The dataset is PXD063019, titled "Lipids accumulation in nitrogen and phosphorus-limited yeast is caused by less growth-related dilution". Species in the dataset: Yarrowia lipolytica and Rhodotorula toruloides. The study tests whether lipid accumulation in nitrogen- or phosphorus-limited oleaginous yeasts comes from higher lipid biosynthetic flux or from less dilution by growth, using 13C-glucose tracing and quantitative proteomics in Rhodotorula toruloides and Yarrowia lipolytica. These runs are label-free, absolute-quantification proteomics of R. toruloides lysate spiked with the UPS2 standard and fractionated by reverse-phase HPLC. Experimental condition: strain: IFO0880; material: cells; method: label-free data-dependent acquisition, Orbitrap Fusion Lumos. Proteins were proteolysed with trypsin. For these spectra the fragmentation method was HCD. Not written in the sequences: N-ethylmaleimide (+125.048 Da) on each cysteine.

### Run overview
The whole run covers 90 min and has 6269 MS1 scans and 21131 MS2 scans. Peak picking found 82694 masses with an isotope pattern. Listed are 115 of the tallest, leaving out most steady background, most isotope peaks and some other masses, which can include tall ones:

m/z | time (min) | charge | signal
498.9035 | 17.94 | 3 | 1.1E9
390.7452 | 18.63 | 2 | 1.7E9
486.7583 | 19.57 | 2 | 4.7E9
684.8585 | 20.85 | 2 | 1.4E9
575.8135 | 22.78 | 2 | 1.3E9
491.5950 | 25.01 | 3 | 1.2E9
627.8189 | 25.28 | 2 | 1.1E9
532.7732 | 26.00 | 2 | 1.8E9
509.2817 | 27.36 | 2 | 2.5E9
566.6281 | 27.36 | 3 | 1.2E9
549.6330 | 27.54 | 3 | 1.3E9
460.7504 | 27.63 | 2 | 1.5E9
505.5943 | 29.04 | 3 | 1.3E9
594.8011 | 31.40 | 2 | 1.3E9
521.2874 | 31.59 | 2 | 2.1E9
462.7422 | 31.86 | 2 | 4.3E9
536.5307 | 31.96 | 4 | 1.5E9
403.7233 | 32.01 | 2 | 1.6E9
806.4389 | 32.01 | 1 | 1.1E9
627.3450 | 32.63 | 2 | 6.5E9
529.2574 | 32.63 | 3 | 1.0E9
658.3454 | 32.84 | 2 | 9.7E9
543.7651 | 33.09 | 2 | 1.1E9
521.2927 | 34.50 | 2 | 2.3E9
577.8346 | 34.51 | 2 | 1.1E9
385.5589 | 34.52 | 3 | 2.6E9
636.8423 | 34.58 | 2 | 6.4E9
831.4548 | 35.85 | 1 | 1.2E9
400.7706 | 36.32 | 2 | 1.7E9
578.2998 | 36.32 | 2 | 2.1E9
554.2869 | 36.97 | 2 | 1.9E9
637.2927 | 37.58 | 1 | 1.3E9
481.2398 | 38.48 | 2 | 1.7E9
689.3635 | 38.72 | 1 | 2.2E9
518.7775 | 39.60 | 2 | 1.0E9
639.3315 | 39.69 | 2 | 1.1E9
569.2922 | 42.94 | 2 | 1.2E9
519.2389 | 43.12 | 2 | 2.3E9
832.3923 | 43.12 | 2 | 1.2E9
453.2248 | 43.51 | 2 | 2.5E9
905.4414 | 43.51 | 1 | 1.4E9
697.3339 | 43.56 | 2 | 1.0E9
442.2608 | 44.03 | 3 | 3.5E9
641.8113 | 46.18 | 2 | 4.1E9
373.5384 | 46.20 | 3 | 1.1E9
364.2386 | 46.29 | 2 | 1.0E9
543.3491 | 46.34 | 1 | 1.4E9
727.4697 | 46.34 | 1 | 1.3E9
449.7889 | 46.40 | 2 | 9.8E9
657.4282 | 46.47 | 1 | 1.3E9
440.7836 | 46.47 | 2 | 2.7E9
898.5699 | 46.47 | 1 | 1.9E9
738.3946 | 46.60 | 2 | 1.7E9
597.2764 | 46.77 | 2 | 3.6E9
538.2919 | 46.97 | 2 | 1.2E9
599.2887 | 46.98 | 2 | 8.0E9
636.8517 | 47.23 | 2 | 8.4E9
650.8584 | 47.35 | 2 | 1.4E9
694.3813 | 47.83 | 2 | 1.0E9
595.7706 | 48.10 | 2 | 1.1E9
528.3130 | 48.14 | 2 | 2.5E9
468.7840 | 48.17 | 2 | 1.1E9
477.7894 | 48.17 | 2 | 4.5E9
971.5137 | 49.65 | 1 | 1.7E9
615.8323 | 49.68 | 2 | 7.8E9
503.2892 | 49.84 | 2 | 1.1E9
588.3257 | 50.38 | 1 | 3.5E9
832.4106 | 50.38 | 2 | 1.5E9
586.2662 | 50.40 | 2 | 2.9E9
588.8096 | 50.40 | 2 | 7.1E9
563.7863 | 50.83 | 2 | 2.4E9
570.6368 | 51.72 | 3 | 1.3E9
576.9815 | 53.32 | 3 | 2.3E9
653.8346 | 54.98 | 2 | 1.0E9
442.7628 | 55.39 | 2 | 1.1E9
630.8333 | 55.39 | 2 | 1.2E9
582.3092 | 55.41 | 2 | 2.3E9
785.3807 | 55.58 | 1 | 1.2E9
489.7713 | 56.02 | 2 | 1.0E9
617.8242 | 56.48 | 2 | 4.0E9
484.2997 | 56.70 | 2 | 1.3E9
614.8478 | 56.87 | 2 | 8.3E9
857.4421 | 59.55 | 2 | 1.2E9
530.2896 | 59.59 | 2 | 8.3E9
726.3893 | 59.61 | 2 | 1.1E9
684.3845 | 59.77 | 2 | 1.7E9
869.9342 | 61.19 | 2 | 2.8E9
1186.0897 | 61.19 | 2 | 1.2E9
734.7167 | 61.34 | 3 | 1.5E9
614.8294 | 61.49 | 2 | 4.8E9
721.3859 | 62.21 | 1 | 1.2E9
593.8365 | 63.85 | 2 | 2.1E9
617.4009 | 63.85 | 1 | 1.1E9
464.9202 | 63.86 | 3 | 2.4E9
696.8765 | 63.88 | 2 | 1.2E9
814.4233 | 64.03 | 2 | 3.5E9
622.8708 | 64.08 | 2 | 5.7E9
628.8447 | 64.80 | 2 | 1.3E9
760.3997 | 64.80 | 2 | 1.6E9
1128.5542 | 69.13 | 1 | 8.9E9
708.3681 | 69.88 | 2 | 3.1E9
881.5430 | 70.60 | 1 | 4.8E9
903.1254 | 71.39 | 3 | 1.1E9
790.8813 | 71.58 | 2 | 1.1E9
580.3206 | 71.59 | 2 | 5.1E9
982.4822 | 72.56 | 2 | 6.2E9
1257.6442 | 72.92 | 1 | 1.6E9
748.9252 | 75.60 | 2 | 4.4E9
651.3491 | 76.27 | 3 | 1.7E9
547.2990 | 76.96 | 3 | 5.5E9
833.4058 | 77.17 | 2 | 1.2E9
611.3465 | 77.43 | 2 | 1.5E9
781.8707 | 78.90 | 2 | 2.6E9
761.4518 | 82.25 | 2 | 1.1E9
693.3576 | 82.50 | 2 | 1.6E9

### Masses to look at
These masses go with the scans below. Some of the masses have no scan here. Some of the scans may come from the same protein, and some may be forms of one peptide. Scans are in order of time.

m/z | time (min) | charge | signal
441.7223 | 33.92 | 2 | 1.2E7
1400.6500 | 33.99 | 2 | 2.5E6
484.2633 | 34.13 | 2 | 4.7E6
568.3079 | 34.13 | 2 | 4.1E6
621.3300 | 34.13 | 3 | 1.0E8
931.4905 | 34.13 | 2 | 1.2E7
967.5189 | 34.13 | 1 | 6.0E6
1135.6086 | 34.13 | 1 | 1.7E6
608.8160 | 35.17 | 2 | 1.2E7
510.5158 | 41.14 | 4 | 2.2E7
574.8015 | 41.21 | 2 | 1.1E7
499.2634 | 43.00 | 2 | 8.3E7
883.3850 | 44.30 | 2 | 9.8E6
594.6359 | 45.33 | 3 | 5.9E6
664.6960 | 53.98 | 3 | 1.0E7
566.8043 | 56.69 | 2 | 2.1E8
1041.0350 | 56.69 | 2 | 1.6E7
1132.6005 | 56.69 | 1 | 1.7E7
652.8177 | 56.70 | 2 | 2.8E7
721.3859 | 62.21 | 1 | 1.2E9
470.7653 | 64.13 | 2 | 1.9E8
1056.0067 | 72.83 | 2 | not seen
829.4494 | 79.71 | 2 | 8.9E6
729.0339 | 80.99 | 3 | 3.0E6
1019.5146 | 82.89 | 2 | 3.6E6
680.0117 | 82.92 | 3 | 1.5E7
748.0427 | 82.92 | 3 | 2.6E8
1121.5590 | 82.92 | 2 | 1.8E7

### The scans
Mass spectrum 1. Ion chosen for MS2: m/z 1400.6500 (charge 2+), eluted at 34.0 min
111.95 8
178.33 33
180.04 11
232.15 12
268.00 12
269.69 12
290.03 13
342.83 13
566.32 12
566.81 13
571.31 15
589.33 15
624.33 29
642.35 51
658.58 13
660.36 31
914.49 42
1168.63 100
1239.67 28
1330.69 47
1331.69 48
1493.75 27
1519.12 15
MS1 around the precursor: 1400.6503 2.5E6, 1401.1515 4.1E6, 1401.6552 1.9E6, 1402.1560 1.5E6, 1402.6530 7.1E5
Proposed peptides: no reliable match

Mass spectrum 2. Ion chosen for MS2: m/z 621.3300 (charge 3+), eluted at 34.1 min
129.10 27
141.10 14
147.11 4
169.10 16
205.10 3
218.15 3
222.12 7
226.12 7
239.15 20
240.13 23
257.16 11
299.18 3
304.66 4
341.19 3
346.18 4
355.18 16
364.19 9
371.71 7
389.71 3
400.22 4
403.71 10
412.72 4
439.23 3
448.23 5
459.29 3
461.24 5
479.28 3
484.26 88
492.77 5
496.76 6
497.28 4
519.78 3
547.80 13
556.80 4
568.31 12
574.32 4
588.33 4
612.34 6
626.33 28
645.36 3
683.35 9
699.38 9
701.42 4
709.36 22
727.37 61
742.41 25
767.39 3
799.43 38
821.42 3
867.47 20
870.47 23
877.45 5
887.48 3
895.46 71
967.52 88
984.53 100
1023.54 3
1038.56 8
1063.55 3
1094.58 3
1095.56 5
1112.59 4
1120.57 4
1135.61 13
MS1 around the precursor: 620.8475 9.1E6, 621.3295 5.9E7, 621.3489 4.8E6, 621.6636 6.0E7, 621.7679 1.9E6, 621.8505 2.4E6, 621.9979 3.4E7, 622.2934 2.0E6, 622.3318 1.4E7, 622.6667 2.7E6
Proposed peptides:
  RAAPTETPAPAGPALNAEK (0.99)
Fragment assignments: 147.11 (y1+) | 461.24 (y4+) | 574.32 (y5+) | 645.36 (y6+) | 742.41 (y7+) | 371.71 (y7++) | 799.43 (y8+) | 400.22 (y8++) | 870.47 (y9+) | 967.52 (y10+) | 484.26 (y10++) | 1038.56 (y11+) | 519.78 (y11++) | 1135.61 (y12+) | 568.31 (y12++) | 683.35 (y14++) | 299.18 (b3+) | 497.28 (b5+) | 626.33 (b6+) | 727.37 (b7+) | 364.19 (b7++) | 412.72 (b8++) | 895.46 (b9+) | 448.23 (b9++) | 496.76 (b10++) | 1063.55 (b11+) | 1120.57 (b12+) | 129.10 (y1-H2O+) | 304.66 (b6-H2O++) | 709.36 (b7-H2O+) | 355.18 (b7-H2O++) | 403.71 (b8-H2O++) | 877.45 (b9-H2O+) | 439.23 (b9-H2O++) | 699.38 (a7+) | 867.47 (a9+) | 141.10 (AP-CO internal) | 169.10 (AP internal) | 226.12 (PAG internal) | 240.13 (AAP internal)
Likely also present: KQPADIEQLAK, 2+, precursor 620.85. Ions: 218.15 (y2+) | 257.16 (b2+) | 459.29 (y4+) | 588.33 (y5+) | 701.42 (y6+) | 887.48 (y8+) | 984.53 (y9+) | 1023.54 (b9+) | 1094.58 (b10+) | 1112.59 (y10+)

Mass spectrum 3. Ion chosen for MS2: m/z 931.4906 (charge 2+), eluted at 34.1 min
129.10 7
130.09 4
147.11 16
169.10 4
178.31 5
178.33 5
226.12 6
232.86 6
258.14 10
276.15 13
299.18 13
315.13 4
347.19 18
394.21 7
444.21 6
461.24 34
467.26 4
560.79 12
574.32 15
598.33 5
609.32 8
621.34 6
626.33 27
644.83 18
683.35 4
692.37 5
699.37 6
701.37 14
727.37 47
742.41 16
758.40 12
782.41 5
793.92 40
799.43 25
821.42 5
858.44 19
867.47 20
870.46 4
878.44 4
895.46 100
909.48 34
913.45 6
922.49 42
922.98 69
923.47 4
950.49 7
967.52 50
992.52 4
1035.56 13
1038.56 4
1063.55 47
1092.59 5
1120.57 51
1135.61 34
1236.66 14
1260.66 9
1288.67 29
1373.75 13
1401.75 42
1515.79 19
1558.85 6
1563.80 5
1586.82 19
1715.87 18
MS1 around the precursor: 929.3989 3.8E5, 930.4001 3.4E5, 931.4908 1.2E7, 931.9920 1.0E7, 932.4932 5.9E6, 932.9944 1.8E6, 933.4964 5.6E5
Same neutral mass as scan 2, at another charge and at about the same time. Shared peaks include that scan's y4+, y5+, y7+, y8+, y10+, y11+, y12+ and y14++.
Proposed peptides:
  RAAPTETPAPAGPALNAEK (0.99)
Fragment assignments: 147.11 (y1+) | 276.15 (y2+) | 347.19 (y3+) | 461.24 (y4+) | 574.32 (y5+) | 742.41 (y7+) | 799.43 (y8+) | 967.52 (y10+) | 1038.56 (y11+) | 1135.61 (y12+) | 1236.66 (y13+) | 683.35 (y14++) | 1563.80 (y16+) | 782.41 (y16++) | 299.18 (b3+) | 626.33 (b6+) | 727.37 (b7+) | 895.46 (b9+) | 992.52 (b10+) | 1063.55 (b11+) | 1120.57 (b12+) | 560.79 (b12++) | 609.32 (b13++) | 1288.67 (b14+) | 644.83 (b14++) | 1401.75 (b15+) | 701.37 (b15++) | 1515.79 (b16+) | 758.40 (b16++) | 1586.82 (b17+) | 793.92 (b17++) | 1715.87 (b18+) | 858.44 (b18++) | 129.10 (y1-H2O+) | 130.09 (y1-NH3+) | 258.14 (y2-H2O+) | 444.21 (y4-NH3+) | 950.49 (y10-NH3+) | 878.44 (b9-NH3+) | 692.37 (b15-H2O++) | 699.37 (a7+) | 867.47 (a9+) | 1035.56 (a11+) | 1260.66 (a14+) | 1373.75 (a15+) | 922.49 (precursor-H2O++) | 922.98 (precursor-NH3++) | 169.10 (AP internal) | 226.12 (PAG internal) | 315.13 (NAE internal) | 394.21 (PAPAG internal) | 467.26 (PALNA internal)

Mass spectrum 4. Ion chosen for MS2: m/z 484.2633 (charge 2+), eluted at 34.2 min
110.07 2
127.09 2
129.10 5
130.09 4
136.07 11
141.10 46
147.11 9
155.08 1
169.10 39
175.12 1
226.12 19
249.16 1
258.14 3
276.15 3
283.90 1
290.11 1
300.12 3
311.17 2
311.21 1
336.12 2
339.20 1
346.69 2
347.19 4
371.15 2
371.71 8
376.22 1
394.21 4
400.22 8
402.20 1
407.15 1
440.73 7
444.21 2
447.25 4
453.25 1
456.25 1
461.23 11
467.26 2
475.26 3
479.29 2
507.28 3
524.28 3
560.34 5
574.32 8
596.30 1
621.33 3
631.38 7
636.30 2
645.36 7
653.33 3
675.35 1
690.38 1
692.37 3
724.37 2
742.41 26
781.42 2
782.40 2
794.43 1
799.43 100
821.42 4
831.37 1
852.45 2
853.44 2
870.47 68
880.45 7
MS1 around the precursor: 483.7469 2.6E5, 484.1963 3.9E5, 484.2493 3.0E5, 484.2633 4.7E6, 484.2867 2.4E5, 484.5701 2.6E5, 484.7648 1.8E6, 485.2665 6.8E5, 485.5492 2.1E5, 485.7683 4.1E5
Against scan 3, this peptide measures about 894.45 Da lighter. The two peak together, so the shorter may have broken off the longer in the ion source. The peaks in common include scan 3's y1+, y2+, y3+, y4+, y5+, y7+ and y8+. Moved by the same mass: that scan's b11+ to 169.10 (b2+ here), b12+ to 226.12 (b3+ here), b14+ to 394.21 (b5+ here), b16+ to 621.33 (b7+ here), b17+ to 692.37 (b8+ here).
Proposed peptides:
  PAGPALNAEK (0.99)
Fragment assignments: 147.11 (y1+) | 276.15 (y2+) | 347.19 (y3+) | 461.23 (y4+) | 574.32 (y5+) | 645.36 (y6+) | 742.41 (y7+) | 371.71 (y7++) | 799.43 (y8+) | 400.22 (y8++) | 870.47 (y9+) | 169.10 (b2+) | 226.12 (b3+) | 394.21 (b5+) | 621.33 (b7+) | 692.37 (b8+) | 821.42 (b9+) | 129.10 (y1-H2O+) | 130.09 (y1-NH3+) | 258.14 (y2-H2O+) | 444.21 (y4-NH3+) | 781.42 (y8-H2O+) | 782.40 (y8-NH3+) | 852.45 (y9-H2O+) | 853.44 (y9-NH3+) | 675.35 (b8-NH3+) | 141.10 (a2+) | 475.26 (precursor-H2O++) | 127.09 (GP-CO internal) | 155.08 (GP internal) | 339.20 (GPAL internal) | 467.26 (PALNA internal) | 596.30 (PALNAE internal)

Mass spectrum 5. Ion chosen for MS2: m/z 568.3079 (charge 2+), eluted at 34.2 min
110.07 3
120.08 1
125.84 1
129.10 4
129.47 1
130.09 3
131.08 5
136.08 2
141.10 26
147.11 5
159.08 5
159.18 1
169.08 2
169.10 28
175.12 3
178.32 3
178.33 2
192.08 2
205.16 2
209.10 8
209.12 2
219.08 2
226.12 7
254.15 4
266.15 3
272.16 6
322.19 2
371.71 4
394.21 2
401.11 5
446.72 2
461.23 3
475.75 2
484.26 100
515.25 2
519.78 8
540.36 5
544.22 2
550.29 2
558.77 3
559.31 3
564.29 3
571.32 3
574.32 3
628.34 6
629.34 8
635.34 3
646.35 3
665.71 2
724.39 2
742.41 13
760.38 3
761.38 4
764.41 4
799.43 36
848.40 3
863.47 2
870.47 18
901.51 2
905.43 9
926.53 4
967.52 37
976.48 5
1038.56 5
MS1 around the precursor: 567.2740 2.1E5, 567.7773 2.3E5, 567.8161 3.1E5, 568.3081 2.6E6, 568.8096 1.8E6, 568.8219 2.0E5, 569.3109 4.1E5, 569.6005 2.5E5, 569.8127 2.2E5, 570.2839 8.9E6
Relative to scan 4, this peptide measures about 168.09 Da heavier. The two peak together, so the shorter may have broken off the longer in the ion source. Recurring here: that scan's b2+, y1+, y4+, y5+, y7+, y7++, y8+ and y9+. Shifted by that mass, divided by the ion's charge: that scan's b3+ to 394.21 (b5+ here), y8++ to 484.26 (y10++ here).
Proposed peptides:
  PAPAGPALNAEK (0.99)
Fragment assignments: 147.11 (y1+) | 461.23 (y4+) | 574.32 (y5+) | 742.41 (y7+) | 371.71 (y7++) | 799.43 (y8+) | 870.47 (y9+) | 967.52 (y10+) | 484.26 (y10++) | 1038.56 (y11+) | 519.78 (y11++) | 169.10 (b2+) | 266.15 (b3+) | 394.21 (b5+) | 129.10 (y1-H2O+) | 130.09 (y1-NH3+) | 724.39 (y7-H2O+) | 475.75 (y10-NH3++) | 141.10 (a2+) | 559.31 (precursor-H2O++) | 226.12 (PAG internal)

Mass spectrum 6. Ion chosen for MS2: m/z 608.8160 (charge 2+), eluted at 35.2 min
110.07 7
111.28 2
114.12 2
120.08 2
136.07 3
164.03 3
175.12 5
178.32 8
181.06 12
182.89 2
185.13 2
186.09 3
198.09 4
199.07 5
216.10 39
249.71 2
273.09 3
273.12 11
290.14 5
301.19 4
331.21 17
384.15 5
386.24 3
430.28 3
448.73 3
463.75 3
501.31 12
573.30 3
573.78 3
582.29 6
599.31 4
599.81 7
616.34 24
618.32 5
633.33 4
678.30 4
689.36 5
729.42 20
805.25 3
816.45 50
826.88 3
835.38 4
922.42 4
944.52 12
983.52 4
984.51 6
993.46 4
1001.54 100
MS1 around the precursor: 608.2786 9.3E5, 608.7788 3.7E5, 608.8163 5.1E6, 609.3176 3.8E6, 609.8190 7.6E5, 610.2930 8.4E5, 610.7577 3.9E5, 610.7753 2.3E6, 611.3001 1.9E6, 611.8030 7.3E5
Proposed peptides:
  SQGQSLDAVGVR (0.99)
Fragment assignments: 175.12 (y1+) | 331.21 (y3+) | 430.28 (y4+) | 501.31 (y5+) | 616.34 (y6+) | 729.42 (y7+) | 816.45 (y8+) | 944.52 (y9+) | 1001.54 (y10+) | 216.10 (b2+) | 273.12 (b3+) | 599.31 (y6-NH3+) | 463.75 (y9-H2O++) | 983.52 (y10-H2O+) | 984.51 (y10-NH3+) | 198.09 (b2-H2O+) | 199.07 (b2-NH3+) | 384.15 (b4-NH3+) | 599.81 (precursor-H2O++) | 186.09 (QG internal)

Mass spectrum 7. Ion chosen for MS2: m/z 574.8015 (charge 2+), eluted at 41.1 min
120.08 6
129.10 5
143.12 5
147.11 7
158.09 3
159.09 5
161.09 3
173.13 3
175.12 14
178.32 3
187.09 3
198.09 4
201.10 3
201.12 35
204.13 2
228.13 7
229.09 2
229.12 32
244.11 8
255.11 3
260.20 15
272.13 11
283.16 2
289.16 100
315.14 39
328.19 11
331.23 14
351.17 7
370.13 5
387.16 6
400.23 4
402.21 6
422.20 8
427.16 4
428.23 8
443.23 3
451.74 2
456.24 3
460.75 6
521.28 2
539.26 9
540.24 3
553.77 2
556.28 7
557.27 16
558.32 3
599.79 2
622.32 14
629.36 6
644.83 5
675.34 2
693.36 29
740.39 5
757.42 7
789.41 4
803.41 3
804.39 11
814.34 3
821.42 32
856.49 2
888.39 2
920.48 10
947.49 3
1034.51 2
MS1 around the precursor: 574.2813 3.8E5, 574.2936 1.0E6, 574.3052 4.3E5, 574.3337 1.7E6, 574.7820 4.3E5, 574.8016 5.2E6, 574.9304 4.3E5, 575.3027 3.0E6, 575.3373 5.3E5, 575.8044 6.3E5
Proposed peptides:
  DLVQATVAGM[+15.9949]K (0.99)
Fragment assignments: 147.11 (y1+) | 351.17 (y3+) | 422.20 (y4+) | 622.32 (y6+) | 693.36 (y7+) | 821.42 (y8+) | 920.48 (y9+) | 460.75 (y9++) | 229.12 (b2+) | 328.19 (b3+) | 456.24 (b4+) | 129.10 (y1-H2O+) | 558.32 (y6-CH4SO+) | 629.36 (y7-CH4SO+) | 675.34 (y7-H2O+) | 757.42 (y8-CH4SO+) | 803.41 (y8-H2O+) | 804.39 (y8-NH3+) | 402.21 (y8-H2O++) | 451.74 (y9-H2O++) | 201.12 (a2+) | 228.13 (VAG internal)

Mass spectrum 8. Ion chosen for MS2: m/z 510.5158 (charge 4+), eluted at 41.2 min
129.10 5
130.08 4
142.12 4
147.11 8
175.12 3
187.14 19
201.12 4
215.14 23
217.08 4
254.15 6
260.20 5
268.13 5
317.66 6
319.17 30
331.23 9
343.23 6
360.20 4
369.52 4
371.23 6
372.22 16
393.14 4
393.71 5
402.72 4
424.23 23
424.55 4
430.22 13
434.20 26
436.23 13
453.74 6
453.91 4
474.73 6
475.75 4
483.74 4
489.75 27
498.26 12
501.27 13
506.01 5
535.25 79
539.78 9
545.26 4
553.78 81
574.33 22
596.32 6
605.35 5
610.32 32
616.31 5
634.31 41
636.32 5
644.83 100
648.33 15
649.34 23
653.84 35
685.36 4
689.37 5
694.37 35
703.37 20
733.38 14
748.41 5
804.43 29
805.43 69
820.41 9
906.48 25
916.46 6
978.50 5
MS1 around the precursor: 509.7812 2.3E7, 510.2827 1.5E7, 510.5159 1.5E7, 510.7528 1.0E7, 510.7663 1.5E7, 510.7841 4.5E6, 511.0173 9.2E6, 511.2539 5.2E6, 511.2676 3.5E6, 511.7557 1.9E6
Proposed peptides:
  TRLPHNQMQISVVTDGSR (0.99)
Fragment assignments: 175.12 (y1+) | 319.17 (y3+) | 434.20 (y4+) | 535.25 (y5+) | 268.13 (y5++) | 634.31 (y6+) | 317.66 (y6++) | 733.38 (y7+) | 820.41 (y8+) | 371.23 (b3+) | 605.35 (b5+) | 360.20 (b6++) | 424.23 (b7++) | 978.50 (b8+) | 489.75 (b8++) | 553.78 (b9++) | 369.52 (b9+++) | 610.32 (b10++) | 653.84 (b11++) | 436.23 (b11+++) | 703.37 (b12++) | 616.31 (y6-H2O+) | 916.46 (y9-NH3+) | 545.26 (b9-NH3++) | 644.83 (b11-H2O++) | 694.37 (b12-H2O++) | 506.01 (precursor-H2O++++) | 201.12 (IS internal) | 217.08 (TD internal)

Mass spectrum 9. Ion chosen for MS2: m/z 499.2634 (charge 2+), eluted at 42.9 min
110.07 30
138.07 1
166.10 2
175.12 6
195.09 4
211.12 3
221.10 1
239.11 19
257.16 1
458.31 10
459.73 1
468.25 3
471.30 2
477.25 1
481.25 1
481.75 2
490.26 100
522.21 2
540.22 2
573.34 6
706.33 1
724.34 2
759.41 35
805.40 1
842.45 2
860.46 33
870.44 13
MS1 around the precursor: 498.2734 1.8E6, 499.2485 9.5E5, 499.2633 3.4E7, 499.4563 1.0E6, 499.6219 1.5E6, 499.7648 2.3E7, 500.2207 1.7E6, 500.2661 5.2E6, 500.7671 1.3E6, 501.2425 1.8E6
Proposed peptides:
  HTWDALVR (0.99)
Fragment assignments: 175.12 (y1+) | 458.31 (y4+) | 573.34 (y5+) | 759.41 (y6+) | 860.46 (y7+) | 239.11 (b2+) | 540.22 (b4+) | 724.34 (b6+) | 257.16 (y2-NH3+) | 842.45 (y7-H2O+) | 221.10 (b2-H2O+) | 522.21 (b4-H2O+) | 706.33 (b6-H2O+) | 805.40 (b7-H2O+) | 211.12 (a2+) | 490.26 (precursor-H2O++) | 110.07 (immonium H)

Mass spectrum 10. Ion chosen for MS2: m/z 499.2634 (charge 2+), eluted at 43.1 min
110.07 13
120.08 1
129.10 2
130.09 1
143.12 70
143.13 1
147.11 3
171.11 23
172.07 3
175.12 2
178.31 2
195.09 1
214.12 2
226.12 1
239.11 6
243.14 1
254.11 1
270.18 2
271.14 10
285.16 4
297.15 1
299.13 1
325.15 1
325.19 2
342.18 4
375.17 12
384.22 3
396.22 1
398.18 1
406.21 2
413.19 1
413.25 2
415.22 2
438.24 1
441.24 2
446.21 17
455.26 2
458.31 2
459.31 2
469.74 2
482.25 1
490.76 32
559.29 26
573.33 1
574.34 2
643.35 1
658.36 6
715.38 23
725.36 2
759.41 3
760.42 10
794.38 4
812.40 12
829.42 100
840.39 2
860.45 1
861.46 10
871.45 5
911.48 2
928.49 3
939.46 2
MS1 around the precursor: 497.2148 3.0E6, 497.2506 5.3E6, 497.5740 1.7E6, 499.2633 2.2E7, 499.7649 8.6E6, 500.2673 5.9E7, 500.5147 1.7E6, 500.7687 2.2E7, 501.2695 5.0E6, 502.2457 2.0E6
The same precursor as scan 9 and at about the same time. Shared peaks include that scan's b2+, y1+, y4+, y5+, y6+ and y7+.
Proposed peptides:
  HTWDALVR (0.90)
Fragment assignments: 175.12 (y1+) | 458.31 (y4+) | 573.33 (y5+) | 759.41 (y6+) | 860.45 (y7+) | 239.11 (b2+) | 110.07 (immonium H)

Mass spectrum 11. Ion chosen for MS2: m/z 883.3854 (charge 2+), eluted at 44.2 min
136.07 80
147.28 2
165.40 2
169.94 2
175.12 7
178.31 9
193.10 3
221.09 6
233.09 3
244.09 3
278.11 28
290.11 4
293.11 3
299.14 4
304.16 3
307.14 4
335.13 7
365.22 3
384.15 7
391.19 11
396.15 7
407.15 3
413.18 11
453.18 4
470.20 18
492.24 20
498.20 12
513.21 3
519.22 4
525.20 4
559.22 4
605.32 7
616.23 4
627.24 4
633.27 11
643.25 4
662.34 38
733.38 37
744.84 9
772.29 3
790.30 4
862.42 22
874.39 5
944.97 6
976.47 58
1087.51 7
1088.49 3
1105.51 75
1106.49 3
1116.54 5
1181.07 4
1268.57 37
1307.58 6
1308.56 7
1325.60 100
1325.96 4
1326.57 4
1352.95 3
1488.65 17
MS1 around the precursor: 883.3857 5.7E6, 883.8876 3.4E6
Proposed peptides:
  GGYYGYENEAGLTSER (0.99)
Fragment assignments: 175.12 (y1+) | 304.16 (y2+) | 391.19 (y3+) | 492.24 (y4+) | 605.32 (y5+) | 662.34 (y6+) | 733.38 (y7+) | 862.42 (y8+) | 976.47 (y9+) | 1105.51 (y10+) | 1268.57 (y11+) | 1325.60 (y12+) | 1488.65 (y13+) | 744.84 (y13++) | 278.11 (b3+) | 498.20 (b5+) | 790.30 (b7+) | 1087.51 (y10-H2O+) | 1088.49 (y10-NH3+) | 1307.58 (y12-H2O+) | 1308.56 (y12-NH3+) | 643.25 (b6-H2O+) | 772.29 (b7-H2O+) | 470.20 (a5+) | 874.39 (precursor-H2O++) | 193.10 (GY-CO internal) | 221.09 (GY internal) | 244.09 (EN internal) | 293.11 (YE internal) | 384.15 (GYY internal) | 136.07 (immonium Y)

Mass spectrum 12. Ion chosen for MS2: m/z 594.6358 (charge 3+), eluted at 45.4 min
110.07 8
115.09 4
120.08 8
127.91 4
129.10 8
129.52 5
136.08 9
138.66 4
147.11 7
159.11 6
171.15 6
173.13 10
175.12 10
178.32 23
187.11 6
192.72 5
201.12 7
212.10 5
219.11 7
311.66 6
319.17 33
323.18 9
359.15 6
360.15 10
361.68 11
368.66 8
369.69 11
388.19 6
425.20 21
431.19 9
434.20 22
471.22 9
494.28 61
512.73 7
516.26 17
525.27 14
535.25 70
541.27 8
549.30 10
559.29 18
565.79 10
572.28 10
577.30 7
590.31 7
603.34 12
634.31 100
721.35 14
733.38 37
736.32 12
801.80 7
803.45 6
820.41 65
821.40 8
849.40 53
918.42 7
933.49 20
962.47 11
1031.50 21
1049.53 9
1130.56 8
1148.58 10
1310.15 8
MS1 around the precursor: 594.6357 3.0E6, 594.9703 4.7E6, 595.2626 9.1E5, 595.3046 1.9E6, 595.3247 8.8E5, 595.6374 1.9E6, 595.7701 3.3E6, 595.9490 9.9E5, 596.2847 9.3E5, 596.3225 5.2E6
Against scan 8, this peptide measures about 257.15 Da lighter. The peaks in common include that scan's y1+, y3+, y4+, y5+, y6+, y7+ and y8+. Shifted by that mass, divided by the ion's charge: scan 8's b8+ to 721.35 (b6+ here), b9++ to 425.20 (b7++ here), b11++ to 525.27 (b9++ here).
Proposed peptides:
  LPHNQMQISVVTDGSR (0.99)
Fragment assignments: 175.12 (y1+) | 319.17 (y3+) | 434.20 (y4+) | 535.25 (y5+) | 634.31 (y6+) | 733.38 (y7+) | 820.41 (y8+) | 933.49 (y9+) | 590.31 (b5+) | 721.35 (b6+) | 849.40 (b7+) | 425.20 (b7++) | 962.47 (b8+) | 1049.53 (b9+) | 525.27 (b9++) | 1148.58 (b10+) | 1031.50 (b9-H2O+) | 516.26 (b9-H2O++) | 1130.56 (b10-H2O+) | 565.79 (b10-H2O++) | 159.11 (SV-CO internal) | 173.13 (IS-CO internal) | 187.11 (SV internal) | 201.12 (IS internal) | 736.32 (PHNQMQ internal) | 110.07 (immonium H)

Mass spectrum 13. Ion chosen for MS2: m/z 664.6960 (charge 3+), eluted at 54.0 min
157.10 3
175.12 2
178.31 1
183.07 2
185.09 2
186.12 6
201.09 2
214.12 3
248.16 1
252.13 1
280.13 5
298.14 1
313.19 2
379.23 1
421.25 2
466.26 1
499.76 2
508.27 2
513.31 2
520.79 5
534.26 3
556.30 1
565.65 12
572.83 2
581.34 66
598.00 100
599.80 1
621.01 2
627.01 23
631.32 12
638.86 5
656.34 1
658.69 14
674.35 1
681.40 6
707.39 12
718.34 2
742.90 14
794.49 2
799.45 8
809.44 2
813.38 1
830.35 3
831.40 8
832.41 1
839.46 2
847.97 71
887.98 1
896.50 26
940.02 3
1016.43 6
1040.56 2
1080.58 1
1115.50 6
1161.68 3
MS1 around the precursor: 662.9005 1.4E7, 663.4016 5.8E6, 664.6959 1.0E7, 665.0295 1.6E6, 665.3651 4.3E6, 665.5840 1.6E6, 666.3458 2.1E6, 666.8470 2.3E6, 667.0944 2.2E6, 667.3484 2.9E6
Proposed peptides:
  [+42.0106]-ASPPLAHDPNRIPAPLQR (0.99)
Fragment assignments: 175.12 (y1+) | 513.31 (y4+) | 681.40 (y6+) | 794.49 (y7+) | 1161.68 (y10+) | 581.34 (y10++) | 638.86 (y11++) | 707.39 (y12++) | 742.90 (y13++) | 799.45 (y14++) | 847.97 (y15++) | 565.65 (y15+++) | 896.50 (y16++) | 598.00 (y16+++) | 940.02 (y17++) | 627.01 (y17+++) | 201.09 (b2+) | 298.14 (b3+) | 508.27 (b5+) | 831.40 (b8+) | 599.80 (b11++) | 656.34 (b12++) | 572.83 (y10-NH3++) | 839.46 (y15-NH3++) | 887.98 (y16-NH3++) | 183.07 (b2-H2O+) | 280.13 (b3-H2O+) | 813.38 (b8-H2O+) | 658.69 (precursor-H2O+++) | 157.10 (SP-CO internal) | 185.09 (SP internal) | 379.23 (PPLA internal) | 534.26 (PLAHD internal) | 631.32 (PPLAHD internal)

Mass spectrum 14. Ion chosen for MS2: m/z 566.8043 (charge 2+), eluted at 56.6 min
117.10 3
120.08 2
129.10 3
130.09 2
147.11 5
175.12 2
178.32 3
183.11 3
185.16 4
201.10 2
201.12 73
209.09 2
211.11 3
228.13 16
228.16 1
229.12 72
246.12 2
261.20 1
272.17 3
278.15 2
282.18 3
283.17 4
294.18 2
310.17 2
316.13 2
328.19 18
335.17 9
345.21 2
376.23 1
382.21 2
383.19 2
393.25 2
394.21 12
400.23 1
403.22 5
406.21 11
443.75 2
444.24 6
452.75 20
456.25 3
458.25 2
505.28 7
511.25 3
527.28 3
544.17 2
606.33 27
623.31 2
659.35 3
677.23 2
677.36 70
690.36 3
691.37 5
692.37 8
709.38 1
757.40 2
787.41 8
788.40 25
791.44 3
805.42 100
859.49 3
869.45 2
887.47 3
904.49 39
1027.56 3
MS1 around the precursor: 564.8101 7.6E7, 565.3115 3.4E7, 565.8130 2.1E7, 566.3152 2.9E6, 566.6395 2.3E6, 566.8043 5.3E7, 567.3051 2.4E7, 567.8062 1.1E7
Relative to scan 7, this peptide measures about 15.99 Da lighter. Recurring here: that scan's b2+, b3+, b4+ and y1+. Moved by the same mass: scan 7's y3+ to 335.17, y4+ to 406.21, y6+ to 606.33, y7+ to 677.36, y8+ to 805.42.
Proposed peptides:
  DLVQATVAGMK (0.99)
Fragment assignments: 147.11 (y1+) | 278.15 (y2+) | 335.17 (y3+) | 406.21 (y4+) | 505.28 (y5+) | 606.33 (y6+) | 677.36 (y7+) | 805.42 (y8+) | 403.22 (y8++) | 904.49 (y9+) | 452.75 (y9++) | 229.12 (b2+) | 328.19 (b3+) | 456.25 (b4+) | 527.28 (b5+) | 129.10 (y1-H2O+) | 130.09 (y1-NH3+) | 787.41 (y8-H2O+) | 788.40 (y8-NH3+) | 394.21 (y8-H2O++) | 887.47 (y9-NH3+) | 443.75 (y9-H2O++) | 444.24 (y9-NH3++) | 211.11 (b2-H2O+) | 310.17 (b3-H2O+) | 709.38 (b7-H2O+) | 201.12 (a2+) | 228.13 (VQ internal)

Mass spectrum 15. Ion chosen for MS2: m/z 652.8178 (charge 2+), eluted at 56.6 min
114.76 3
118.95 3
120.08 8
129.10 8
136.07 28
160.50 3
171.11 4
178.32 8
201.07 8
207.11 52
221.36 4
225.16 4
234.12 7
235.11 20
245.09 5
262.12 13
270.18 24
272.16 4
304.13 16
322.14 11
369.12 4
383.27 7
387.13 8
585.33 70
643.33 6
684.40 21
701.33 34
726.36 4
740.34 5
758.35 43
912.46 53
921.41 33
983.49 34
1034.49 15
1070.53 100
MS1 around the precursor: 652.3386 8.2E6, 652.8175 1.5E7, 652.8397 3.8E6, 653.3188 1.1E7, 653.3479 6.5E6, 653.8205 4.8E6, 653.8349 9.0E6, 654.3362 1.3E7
Proposed peptides:
  AYSACVPLAER (0.98)
Fragment assignments: 585.33 (y5+) | 684.40 (y6+) | 912.46 (y7+) | 983.49 (y8+) | 1070.53 (y9+) | 235.11 (b2+) | 322.14 (b3+) | 304.13 (b3-H2O+) | 207.11 (a2+) | 369.12 (SAC-H2O internal) | 387.13 (SAC internal) | 136.07 (immonium Y)

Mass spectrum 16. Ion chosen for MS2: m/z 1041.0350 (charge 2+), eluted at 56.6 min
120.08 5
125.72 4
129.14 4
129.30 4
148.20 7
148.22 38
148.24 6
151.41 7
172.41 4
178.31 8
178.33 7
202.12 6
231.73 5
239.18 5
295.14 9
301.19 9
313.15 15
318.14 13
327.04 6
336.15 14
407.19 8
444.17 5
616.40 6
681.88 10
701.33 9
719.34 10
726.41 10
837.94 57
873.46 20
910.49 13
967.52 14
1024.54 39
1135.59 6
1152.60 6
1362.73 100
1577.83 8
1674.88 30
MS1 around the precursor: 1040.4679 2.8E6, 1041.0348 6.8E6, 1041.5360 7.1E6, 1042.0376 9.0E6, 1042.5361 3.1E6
Proposed peptides:
  STFAPSQPLQGGPSPSQLGPK (0.99)
Fragment assignments: 301.19 (y3+) | 726.41 (y7+) | 910.49 (y9+) | 967.52 (y10+) | 1024.54 (y11+) | 1152.60 (y12+) | 1362.73 (y14+) | 681.88 (y14++) | 1577.83 (y16+) | 1674.88 (y17+) | 837.94 (y17++) | 873.46 (y18++) | 336.15 (b3+) | 407.19 (b4+) | 719.34 (b7+) | 1135.59 (y12-NH3+) | 318.14 (b3-H2O+) | 701.33 (b7-H2O+) | 295.14 (PSQ-H2O internal) | 313.15 (PSQ internal) | 120.08 (immonium F)

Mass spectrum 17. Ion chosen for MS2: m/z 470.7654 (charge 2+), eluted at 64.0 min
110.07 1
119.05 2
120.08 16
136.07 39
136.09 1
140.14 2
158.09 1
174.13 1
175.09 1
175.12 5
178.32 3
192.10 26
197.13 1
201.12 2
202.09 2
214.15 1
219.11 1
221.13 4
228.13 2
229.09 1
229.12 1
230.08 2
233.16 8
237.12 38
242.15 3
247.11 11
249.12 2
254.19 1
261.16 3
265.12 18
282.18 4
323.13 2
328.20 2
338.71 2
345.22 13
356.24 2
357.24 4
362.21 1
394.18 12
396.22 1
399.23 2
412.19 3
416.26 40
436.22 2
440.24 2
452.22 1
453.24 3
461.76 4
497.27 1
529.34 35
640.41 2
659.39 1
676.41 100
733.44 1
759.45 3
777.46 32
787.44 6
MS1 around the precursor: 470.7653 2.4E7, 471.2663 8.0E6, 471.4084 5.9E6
Proposed peptides:
  YTFLAGLR (0.99)
Fragment assignments: 175.12 (y1+) | 345.22 (y3+) | 416.26 (y4+) | 529.34 (y5+) | 676.41 (y6+) | 338.71 (y6++) | 777.46 (y7+) | 265.12 (b2+) | 412.19 (b3+) | 158.09 (y1-NH3+) | 328.20 (y3-NH3+) | 399.23 (y4-NH3+) | 659.39 (y6-NH3+) | 759.45 (y7-H2O+) | 247.11 (b2-H2O+) | 394.18 (b3-H2O+) | 237.12 (a2+) | 461.76 (precursor-H2O++) | 221.13 (TF-CO internal) | 233.16 (FL-CO internal) | 242.15 (LAG internal) | 249.12 (TF internal) | 261.16 (FL internal) | 362.21 (TFL internal) | 120.08 (immonium F) | 136.07 (immonium Y)

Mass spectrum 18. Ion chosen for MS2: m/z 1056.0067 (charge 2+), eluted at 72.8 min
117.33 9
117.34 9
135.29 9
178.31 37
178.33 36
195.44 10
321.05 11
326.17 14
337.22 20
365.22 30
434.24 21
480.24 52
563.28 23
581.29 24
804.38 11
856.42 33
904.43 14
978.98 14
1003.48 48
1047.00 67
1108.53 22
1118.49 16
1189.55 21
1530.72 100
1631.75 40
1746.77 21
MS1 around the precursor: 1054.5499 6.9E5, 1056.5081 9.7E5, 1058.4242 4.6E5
Proposed peptides:
  PGPIDTPMLADFPSEGHTTK (0.90)
Fragment assignments: 856.42 (y8+) | 1003.48 (y9+) | 1118.49 (y10+) | 1189.55 (y11+) | 1530.72 (y14+) | 1631.75 (y15+) | 1746.77 (y16+) | 978.98 (y18++) | 365.22 (b4+) | 480.24 (b5+) | 581.29 (b6+) | 1108.53 (b11+) | 563.28 (b6-H2O+) | 337.22 (a4+) | 1047.00 (precursor-H2O++)

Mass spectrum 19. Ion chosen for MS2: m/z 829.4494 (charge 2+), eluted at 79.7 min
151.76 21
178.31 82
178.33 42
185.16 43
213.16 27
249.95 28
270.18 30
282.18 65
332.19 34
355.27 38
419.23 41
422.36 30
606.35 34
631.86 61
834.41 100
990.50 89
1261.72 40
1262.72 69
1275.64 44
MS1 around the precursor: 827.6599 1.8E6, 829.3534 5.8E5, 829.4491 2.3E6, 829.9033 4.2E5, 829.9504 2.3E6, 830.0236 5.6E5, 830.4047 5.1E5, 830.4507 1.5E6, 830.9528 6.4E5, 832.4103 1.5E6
Proposed peptides:
  VLGLGDLGVGGMGISQGK (0.90)
Fragment assignments: 332.19 (y3+) | 419.23 (y4+) | 834.41 (y9+) | 990.50 (y11+) | 1275.64 (y14+) | 213.16 (b2+) | 270.18 (b3+) | 185.16 (a2+)

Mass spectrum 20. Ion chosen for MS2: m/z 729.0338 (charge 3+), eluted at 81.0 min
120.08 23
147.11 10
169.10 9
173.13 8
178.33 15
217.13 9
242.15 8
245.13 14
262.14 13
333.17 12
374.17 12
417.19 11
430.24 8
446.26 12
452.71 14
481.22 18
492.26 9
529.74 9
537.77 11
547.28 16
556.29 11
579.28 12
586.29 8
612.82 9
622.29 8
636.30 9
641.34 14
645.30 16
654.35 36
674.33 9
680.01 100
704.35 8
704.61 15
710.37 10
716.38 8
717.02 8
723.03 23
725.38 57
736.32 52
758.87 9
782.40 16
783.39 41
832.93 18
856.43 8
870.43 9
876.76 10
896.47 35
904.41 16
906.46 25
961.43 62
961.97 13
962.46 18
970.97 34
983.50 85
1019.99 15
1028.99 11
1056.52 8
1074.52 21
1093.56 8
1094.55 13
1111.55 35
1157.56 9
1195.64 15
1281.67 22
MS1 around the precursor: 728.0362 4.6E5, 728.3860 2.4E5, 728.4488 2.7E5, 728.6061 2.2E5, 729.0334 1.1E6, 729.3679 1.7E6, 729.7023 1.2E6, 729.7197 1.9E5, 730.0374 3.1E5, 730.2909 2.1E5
Proposed peptides:
  FPEFTNPAGLQSLEAHLADK (0.55)
  PFEFTNPAGLQSLEAHLADK (0.40)
Fragment assignments for the leading candidate: 147.11 (y1+) | 262.14 (y2+) | 333.17 (y3+) | 446.26 (y4+) | 654.35 (y6+) | 783.39 (y7+) | 896.47 (y8+) | 983.50 (y9+) | 492.26 (y9++) | 1111.55 (y10+) | 556.29 (y10++) | 612.82 (y11++) | 1281.67 (y12+) | 641.34 (y12++) | 725.38 (y14++) | 782.40 (y15++) | 832.93 (y16++) | 906.46 (y17++) | 970.97 (y18++) | 680.01 (y19+++) | 245.13 (b2+) | 374.17 (b3+) | 622.29 (b5+) | 736.32 (b6+) | 904.41 (b8+) | 961.43 (b9+) | 1074.52 (b10+) | 870.43 (b16++) | 1019.99 (b19++) | 1093.56 (y10-H2O+) | 1094.55 (y10-NH3+) | 547.28 (y10-H2O++) | 716.38 (y14-H2O++) | 961.97 (y18-H2O++) | 962.46 (y18-NH3++) | 1056.52 (b10-H2O+) | 217.13 (a2+) | 723.03 (precursor-H2O+++) | 169.10 (PA internal) | 242.15 (LQ internal) | 120.08 (immonium F)

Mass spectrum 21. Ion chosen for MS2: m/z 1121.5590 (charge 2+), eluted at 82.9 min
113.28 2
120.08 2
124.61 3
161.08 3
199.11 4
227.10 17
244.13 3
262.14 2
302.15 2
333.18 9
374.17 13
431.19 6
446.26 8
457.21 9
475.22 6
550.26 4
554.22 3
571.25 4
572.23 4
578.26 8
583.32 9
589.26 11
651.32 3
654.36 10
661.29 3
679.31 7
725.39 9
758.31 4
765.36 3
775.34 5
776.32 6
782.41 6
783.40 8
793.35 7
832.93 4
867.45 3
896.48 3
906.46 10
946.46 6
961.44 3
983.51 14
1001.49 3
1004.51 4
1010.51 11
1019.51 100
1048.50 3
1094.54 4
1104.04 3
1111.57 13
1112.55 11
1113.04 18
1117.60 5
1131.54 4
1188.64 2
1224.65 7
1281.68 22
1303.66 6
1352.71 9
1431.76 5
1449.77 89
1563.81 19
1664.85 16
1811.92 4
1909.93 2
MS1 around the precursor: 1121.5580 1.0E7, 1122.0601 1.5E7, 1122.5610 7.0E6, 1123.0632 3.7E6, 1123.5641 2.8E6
Proposed peptides:
  GFPEFTNPAGLQSLEAHLADK (0.99)
Fragment assignments: 262.14 (y2+) | 333.18 (y3+) | 446.26 (y4+) | 583.32 (y5+) | 654.36 (y6+) | 783.40 (y7+) | 896.48 (y8+) | 983.51 (y9+) | 1111.57 (y10+) | 1224.65 (y11+) | 1281.68 (y12+) | 1352.71 (y13+) | 1449.77 (y14+) | 725.39 (y14++) | 1563.81 (y15+) | 782.41 (y15++) | 1664.85 (y16+) | 832.93 (y16++) | 1811.92 (y17+) | 906.46 (y17++) | 1019.51 (y19++) | 302.15 (b3+) | 431.19 (b4+) | 578.26 (b5+) | 679.31 (b6+) | 793.35 (b7+) | 961.44 (b9+) | 1131.54 (b11+) | 1909.93 (b18+) | 1048.50 (b20++) | 244.13 (y2-H2O+) | 1094.54 (y10-NH3+) | 1431.76 (y14-H2O+) | 1010.51 (y19-H2O++) | 661.29 (b6-H2O+) | 775.34 (b7-H2O+) | 776.32 (b7-NH3+) | 946.46 (b18-H2O++) | 550.26 (a5+) | 1112.55 (precursor-H2O++) | 1113.04 (precursor-NH3++) | 199.11 (PE-CO internal) | 227.10 (PE internal) | 374.17 (FPE internal) | 475.22 (PEFT internal) | 589.26 (PEFTN internal) | 120.08 (immonium F)

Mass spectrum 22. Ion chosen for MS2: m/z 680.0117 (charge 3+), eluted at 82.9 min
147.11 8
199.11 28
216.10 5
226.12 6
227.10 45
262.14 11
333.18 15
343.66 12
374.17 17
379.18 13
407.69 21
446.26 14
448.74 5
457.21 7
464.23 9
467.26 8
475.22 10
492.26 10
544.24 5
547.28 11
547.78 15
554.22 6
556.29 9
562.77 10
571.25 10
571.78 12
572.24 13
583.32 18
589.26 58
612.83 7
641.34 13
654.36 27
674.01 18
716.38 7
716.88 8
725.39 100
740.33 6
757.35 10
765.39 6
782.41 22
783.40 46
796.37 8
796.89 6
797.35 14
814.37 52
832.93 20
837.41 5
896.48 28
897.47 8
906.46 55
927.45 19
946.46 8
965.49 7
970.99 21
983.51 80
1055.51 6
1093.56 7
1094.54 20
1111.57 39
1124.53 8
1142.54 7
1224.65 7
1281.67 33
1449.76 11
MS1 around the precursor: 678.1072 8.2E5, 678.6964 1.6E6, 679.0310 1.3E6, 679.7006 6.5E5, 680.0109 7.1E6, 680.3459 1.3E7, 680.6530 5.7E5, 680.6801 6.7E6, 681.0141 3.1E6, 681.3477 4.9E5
Against scan 21, this peptide measures about 204.09 Da lighter. The two peak together, so the shorter may have broken off the longer in the ion source. The peaks in common include that scan's y10+, y11+, y12+, y14+, y14++, y15++, y16++ and y17++. Moved by the same mass: scan 21's b4+ to 227.10 (b2+ here), b5+ to 374.17 (b3+ here), b6+ to 475.22 (b4+ here), b7+ to 589.26 (b5+ here), b9+ to 757.35 (b7+ here).
Proposed peptides:
  PEFTNPAGLQSLEAHLADK (0.99)
Fragment assignments: 147.11 (y1+) | 262.14 (y2+) | 333.18 (y3+) | 446.26 (y4+) | 583.32 (y5+) | 654.36 (y6+) | 783.40 (y7+) | 896.48 (y8+) | 448.74 (y8++) | 983.51 (y9+) | 492.26 (y9++) | 1111.57 (y10+) | 556.29 (y10++) | 1224.65 (y11+) | 612.83 (y11++) | 1281.67 (y12+) | 641.34 (y12++) | 1449.76 (y14+) | 725.39 (y14++) | 782.41 (y15++) | 832.93 (y16++) | 906.46 (y17++) | 970.99 (y18++) | 227.10 (b2+) | 374.17 (b3+) | 475.22 (b4+) | 589.26 (b5+) | 757.35 (b7+) | 814.37 (b8+) | 927.45 (b9+) | 1055.51 (b10+) | 1142.54 (b11+) | 796.89 (b15++) | 946.46 (b18++) | 765.39 (y7-H2O+) | 1093.56 (y10-H2O+) | 1094.54 (y10-NH3+) | 547.28 (y10-H2O++) | 547.78 (y10-NH3++) | 716.38 (y14-H2O++) | 716.88 (y14-NH3++) | 457.21 (b4-H2O+) | 571.25 (b5-H2O+) | 572.24 (b5-NH3+) | 740.33 (b7-NH3+) | 797.35 (b8-NH3+) | 1124.53 (b11-H2O+) | 199.11 (a2+) | 674.01 (precursor-H2O+++) | 216.10 (TN internal) | 226.12 (PAG internal) | 467.26 (PAGLQ internal)

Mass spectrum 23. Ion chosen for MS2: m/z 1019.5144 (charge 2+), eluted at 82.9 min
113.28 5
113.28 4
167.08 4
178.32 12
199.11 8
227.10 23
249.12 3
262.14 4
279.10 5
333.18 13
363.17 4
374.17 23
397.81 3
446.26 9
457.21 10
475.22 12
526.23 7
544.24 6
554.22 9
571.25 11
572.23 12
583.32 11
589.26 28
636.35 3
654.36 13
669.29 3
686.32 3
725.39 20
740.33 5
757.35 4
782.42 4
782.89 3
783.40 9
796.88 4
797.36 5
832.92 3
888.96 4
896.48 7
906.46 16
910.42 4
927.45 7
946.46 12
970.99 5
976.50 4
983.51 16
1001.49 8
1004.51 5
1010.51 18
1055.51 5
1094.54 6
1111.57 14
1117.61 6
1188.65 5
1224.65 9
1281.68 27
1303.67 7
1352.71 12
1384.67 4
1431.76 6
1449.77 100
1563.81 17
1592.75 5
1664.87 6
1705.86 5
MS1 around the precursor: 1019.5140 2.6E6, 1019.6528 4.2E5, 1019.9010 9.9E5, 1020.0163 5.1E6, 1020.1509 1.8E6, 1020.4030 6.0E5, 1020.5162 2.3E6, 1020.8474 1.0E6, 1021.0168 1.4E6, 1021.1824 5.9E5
Same neutral mass as scan 22, in a different charge state and at about the same time. Recurring here: scan 22's y11+, y12+, y14+, y14++, y15++, y16++, y17++ and y18++.
Proposed peptides:
  PEFTNPAGLQSLEAHLADK (0.99)
Fragment assignments: 262.14 (y2+) | 333.18 (y3+) | 446.26 (y4+) | 583.32 (y5+) | 654.36 (y6+) | 783.40 (y7+) | 896.48 (y8+) | 983.51 (y9+) | 1111.57 (y10+) | 1224.65 (y11+) | 1281.68 (y12+) | 1352.71 (y13+) | 1449.77 (y14+) | 725.39 (y14++) | 1563.81 (y15+) | 782.42 (y15++) | 1664.87 (y16+) | 832.92 (y16++) | 906.46 (y17++) | 970.99 (y18++) | 227.10 (b2+) | 374.17 (b3+) | 475.22 (b4+) | 589.26 (b5+) | 757.35 (b7+) | 927.45 (b9+) | 1055.51 (b10+) | 1384.67 (b13+) | 1592.75 (b15+) | 796.88 (b15++) | 1705.86 (b16+) | 946.46 (b18++) | 636.35 (y6-H2O+) | 1094.54 (y10-NH3+) | 1431.76 (y14-H2O+) | 457.21 (b4-H2O+) | 571.25 (b5-H2O+) | 572.23 (b5-NH3+) | 669.29 (b6-NH3+) | 740.33 (b7-NH3+) | 910.42 (b9-NH3+) | 199.11 (a2+) | 1010.51 (precursor-H2O++) | 249.12 (FT internal) | 363.17 (FTN internal)

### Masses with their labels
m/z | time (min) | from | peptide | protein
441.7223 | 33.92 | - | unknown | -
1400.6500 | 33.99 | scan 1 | unknown | -
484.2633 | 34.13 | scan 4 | PAGPALNAEK | Proteophosphoglycan ppg4 (A0A0K3CKM2)
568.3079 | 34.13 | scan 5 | PAPAGPALNAEK | Proteophosphoglycan ppg4 (A0A0K3CKM2)
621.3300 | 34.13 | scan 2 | RAAPTETPAPAGPALNAEK | Proteophosphoglycan ppg4 (A0A0K3CKM2)
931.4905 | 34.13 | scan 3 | RAAPTETPAPAGPALNAEK | Proteophosphoglycan ppg4 (A0A0K3CKM2)
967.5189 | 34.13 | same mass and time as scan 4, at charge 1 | PAGPALNAEK | Proteophosphoglycan ppg4 (A0A0K3CKM2)
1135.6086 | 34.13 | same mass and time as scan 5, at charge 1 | PAPAGPALNAEK | Proteophosphoglycan ppg4 (A0A0K3CKM2)
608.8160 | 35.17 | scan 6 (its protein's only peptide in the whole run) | SQGQSLDAVGVR | ATP-dependent DNA helicase (A0A0K3CBZ4) (rests on one peptide)
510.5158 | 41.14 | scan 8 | TRLPHNQMQISVVTDGSR | Malic enzyme (A0A2T0ACK8)
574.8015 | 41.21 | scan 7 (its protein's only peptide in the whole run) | DLVQATVAGM[+15.9949]K | Ribosome biogenesis protein RLP24 (A0A061APT7) (rests on one peptide)
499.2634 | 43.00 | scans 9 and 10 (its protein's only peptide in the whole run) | HTWDALVR | BY PROTMAP: gi|472585697|gb|EMS23248.1| mitochondrial NAD+ transporter [Rhodosporidium toruloides NP11] gi|647400616|emb|CDR46254.1| RHTO0S12e02102g1_1 [Rhodosporidium toruloides] (A0A0K3CP83) (rests on one peptide)
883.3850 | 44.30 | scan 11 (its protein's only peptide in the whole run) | GGYYGYENEAGLTSER | RHTO0S09e06326g1_1 (A0A061B466) (rests on one peptide)
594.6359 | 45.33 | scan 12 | LPHNQMQISVVTDGSR | Malic enzyme (A0A2T0ACK8)
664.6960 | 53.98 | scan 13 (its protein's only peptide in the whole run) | [+42.0106]-ASPPLAHDPNRIPAPLQR | UDP-glucuronic acid decarboxylase 1 (A0A0K3CHF6) (rests on one peptide)
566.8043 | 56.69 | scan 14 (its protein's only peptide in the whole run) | DLVQATVAGMK | Ribosome biogenesis protein RLP24 (A0A061APT7) (rests on one peptide)
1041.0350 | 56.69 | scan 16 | STFAPSQPLQGGPSPSQLGPK | Malic enzyme (A0A2T0ACK8)
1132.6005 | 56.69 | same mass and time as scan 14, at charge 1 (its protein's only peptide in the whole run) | DLVQATVAGMK | Ribosome biogenesis protein RLP24 (A0A061APT7) (rests on one peptide)
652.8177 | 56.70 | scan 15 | AYSACVPLAER | Proteophosphoglycan ppg4 (A0A0K3CKM2)
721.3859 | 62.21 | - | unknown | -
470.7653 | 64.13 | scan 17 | YTFLAGLR | Malic enzyme (A0A2T0ACK8)
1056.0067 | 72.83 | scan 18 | PGPIDTPMLADFPSEGHTTK | BY PROTMAP: gi|472584702|gb|EMS22288.1| 3-alpha(Or 20-beta)-hydroxysteroid dehydrogenase [Rhodosporidium toruloides NP11] gi|647399191|emb|CDR43724.1| RHTO0S08e04940g1_1 [Rhodosporidium toruloides] (A0A0K3CBB9)
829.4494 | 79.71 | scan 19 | VLGLGDLGVGGMGISQGK | Malic enzyme (A0A2T0ACK8)
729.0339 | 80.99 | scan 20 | FPEFTNPAGLQSLEAHLADK (uncertain) | Elongation factor 1-beta (A0A0K3CLT6), if the peptide is right
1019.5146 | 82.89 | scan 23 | PEFTNPAGLQSLEAHLADK | Elongation factor 1-beta (A0A0K3CLT6)
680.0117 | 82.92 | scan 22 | PEFTNPAGLQSLEAHLADK | Elongation factor 1-beta (A0A0K3CLT6)
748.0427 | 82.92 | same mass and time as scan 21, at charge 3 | GFPEFTNPAGLQSLEAHLADK | Elongation factor 1-beta (A0A0K3CLT6)
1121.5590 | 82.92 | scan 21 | GFPEFTNPAGLQSLEAHLADK | Elongation factor 1-beta (A0A0K3CLT6)

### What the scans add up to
- Scans 2, 3, 4, 5 and 15: 4 peptides of Proteophosphoglycan ppg4 (FGENESH: predicted gene_7.2, A0A0K3CKM2). These scans cover residues 14-32 and 298-308 of its 528 residues.
- Scans 8, 12, 16, 17 and 19: 5 peptides of Malic enzyme (AAT19DRAFT_12761, A0A2T0ACK8). These scans cover residues 3-23, 44-51 and 121-156 of its 566 residues.
- Scans 21, 22 and 23: 2 peptides of Elongation factor 1-beta (FGENESH: predicted gene_11.260, A0A0K3CLT6). These scans cover residues 2-22 of its 222 residues. Scan 20 may belong here too.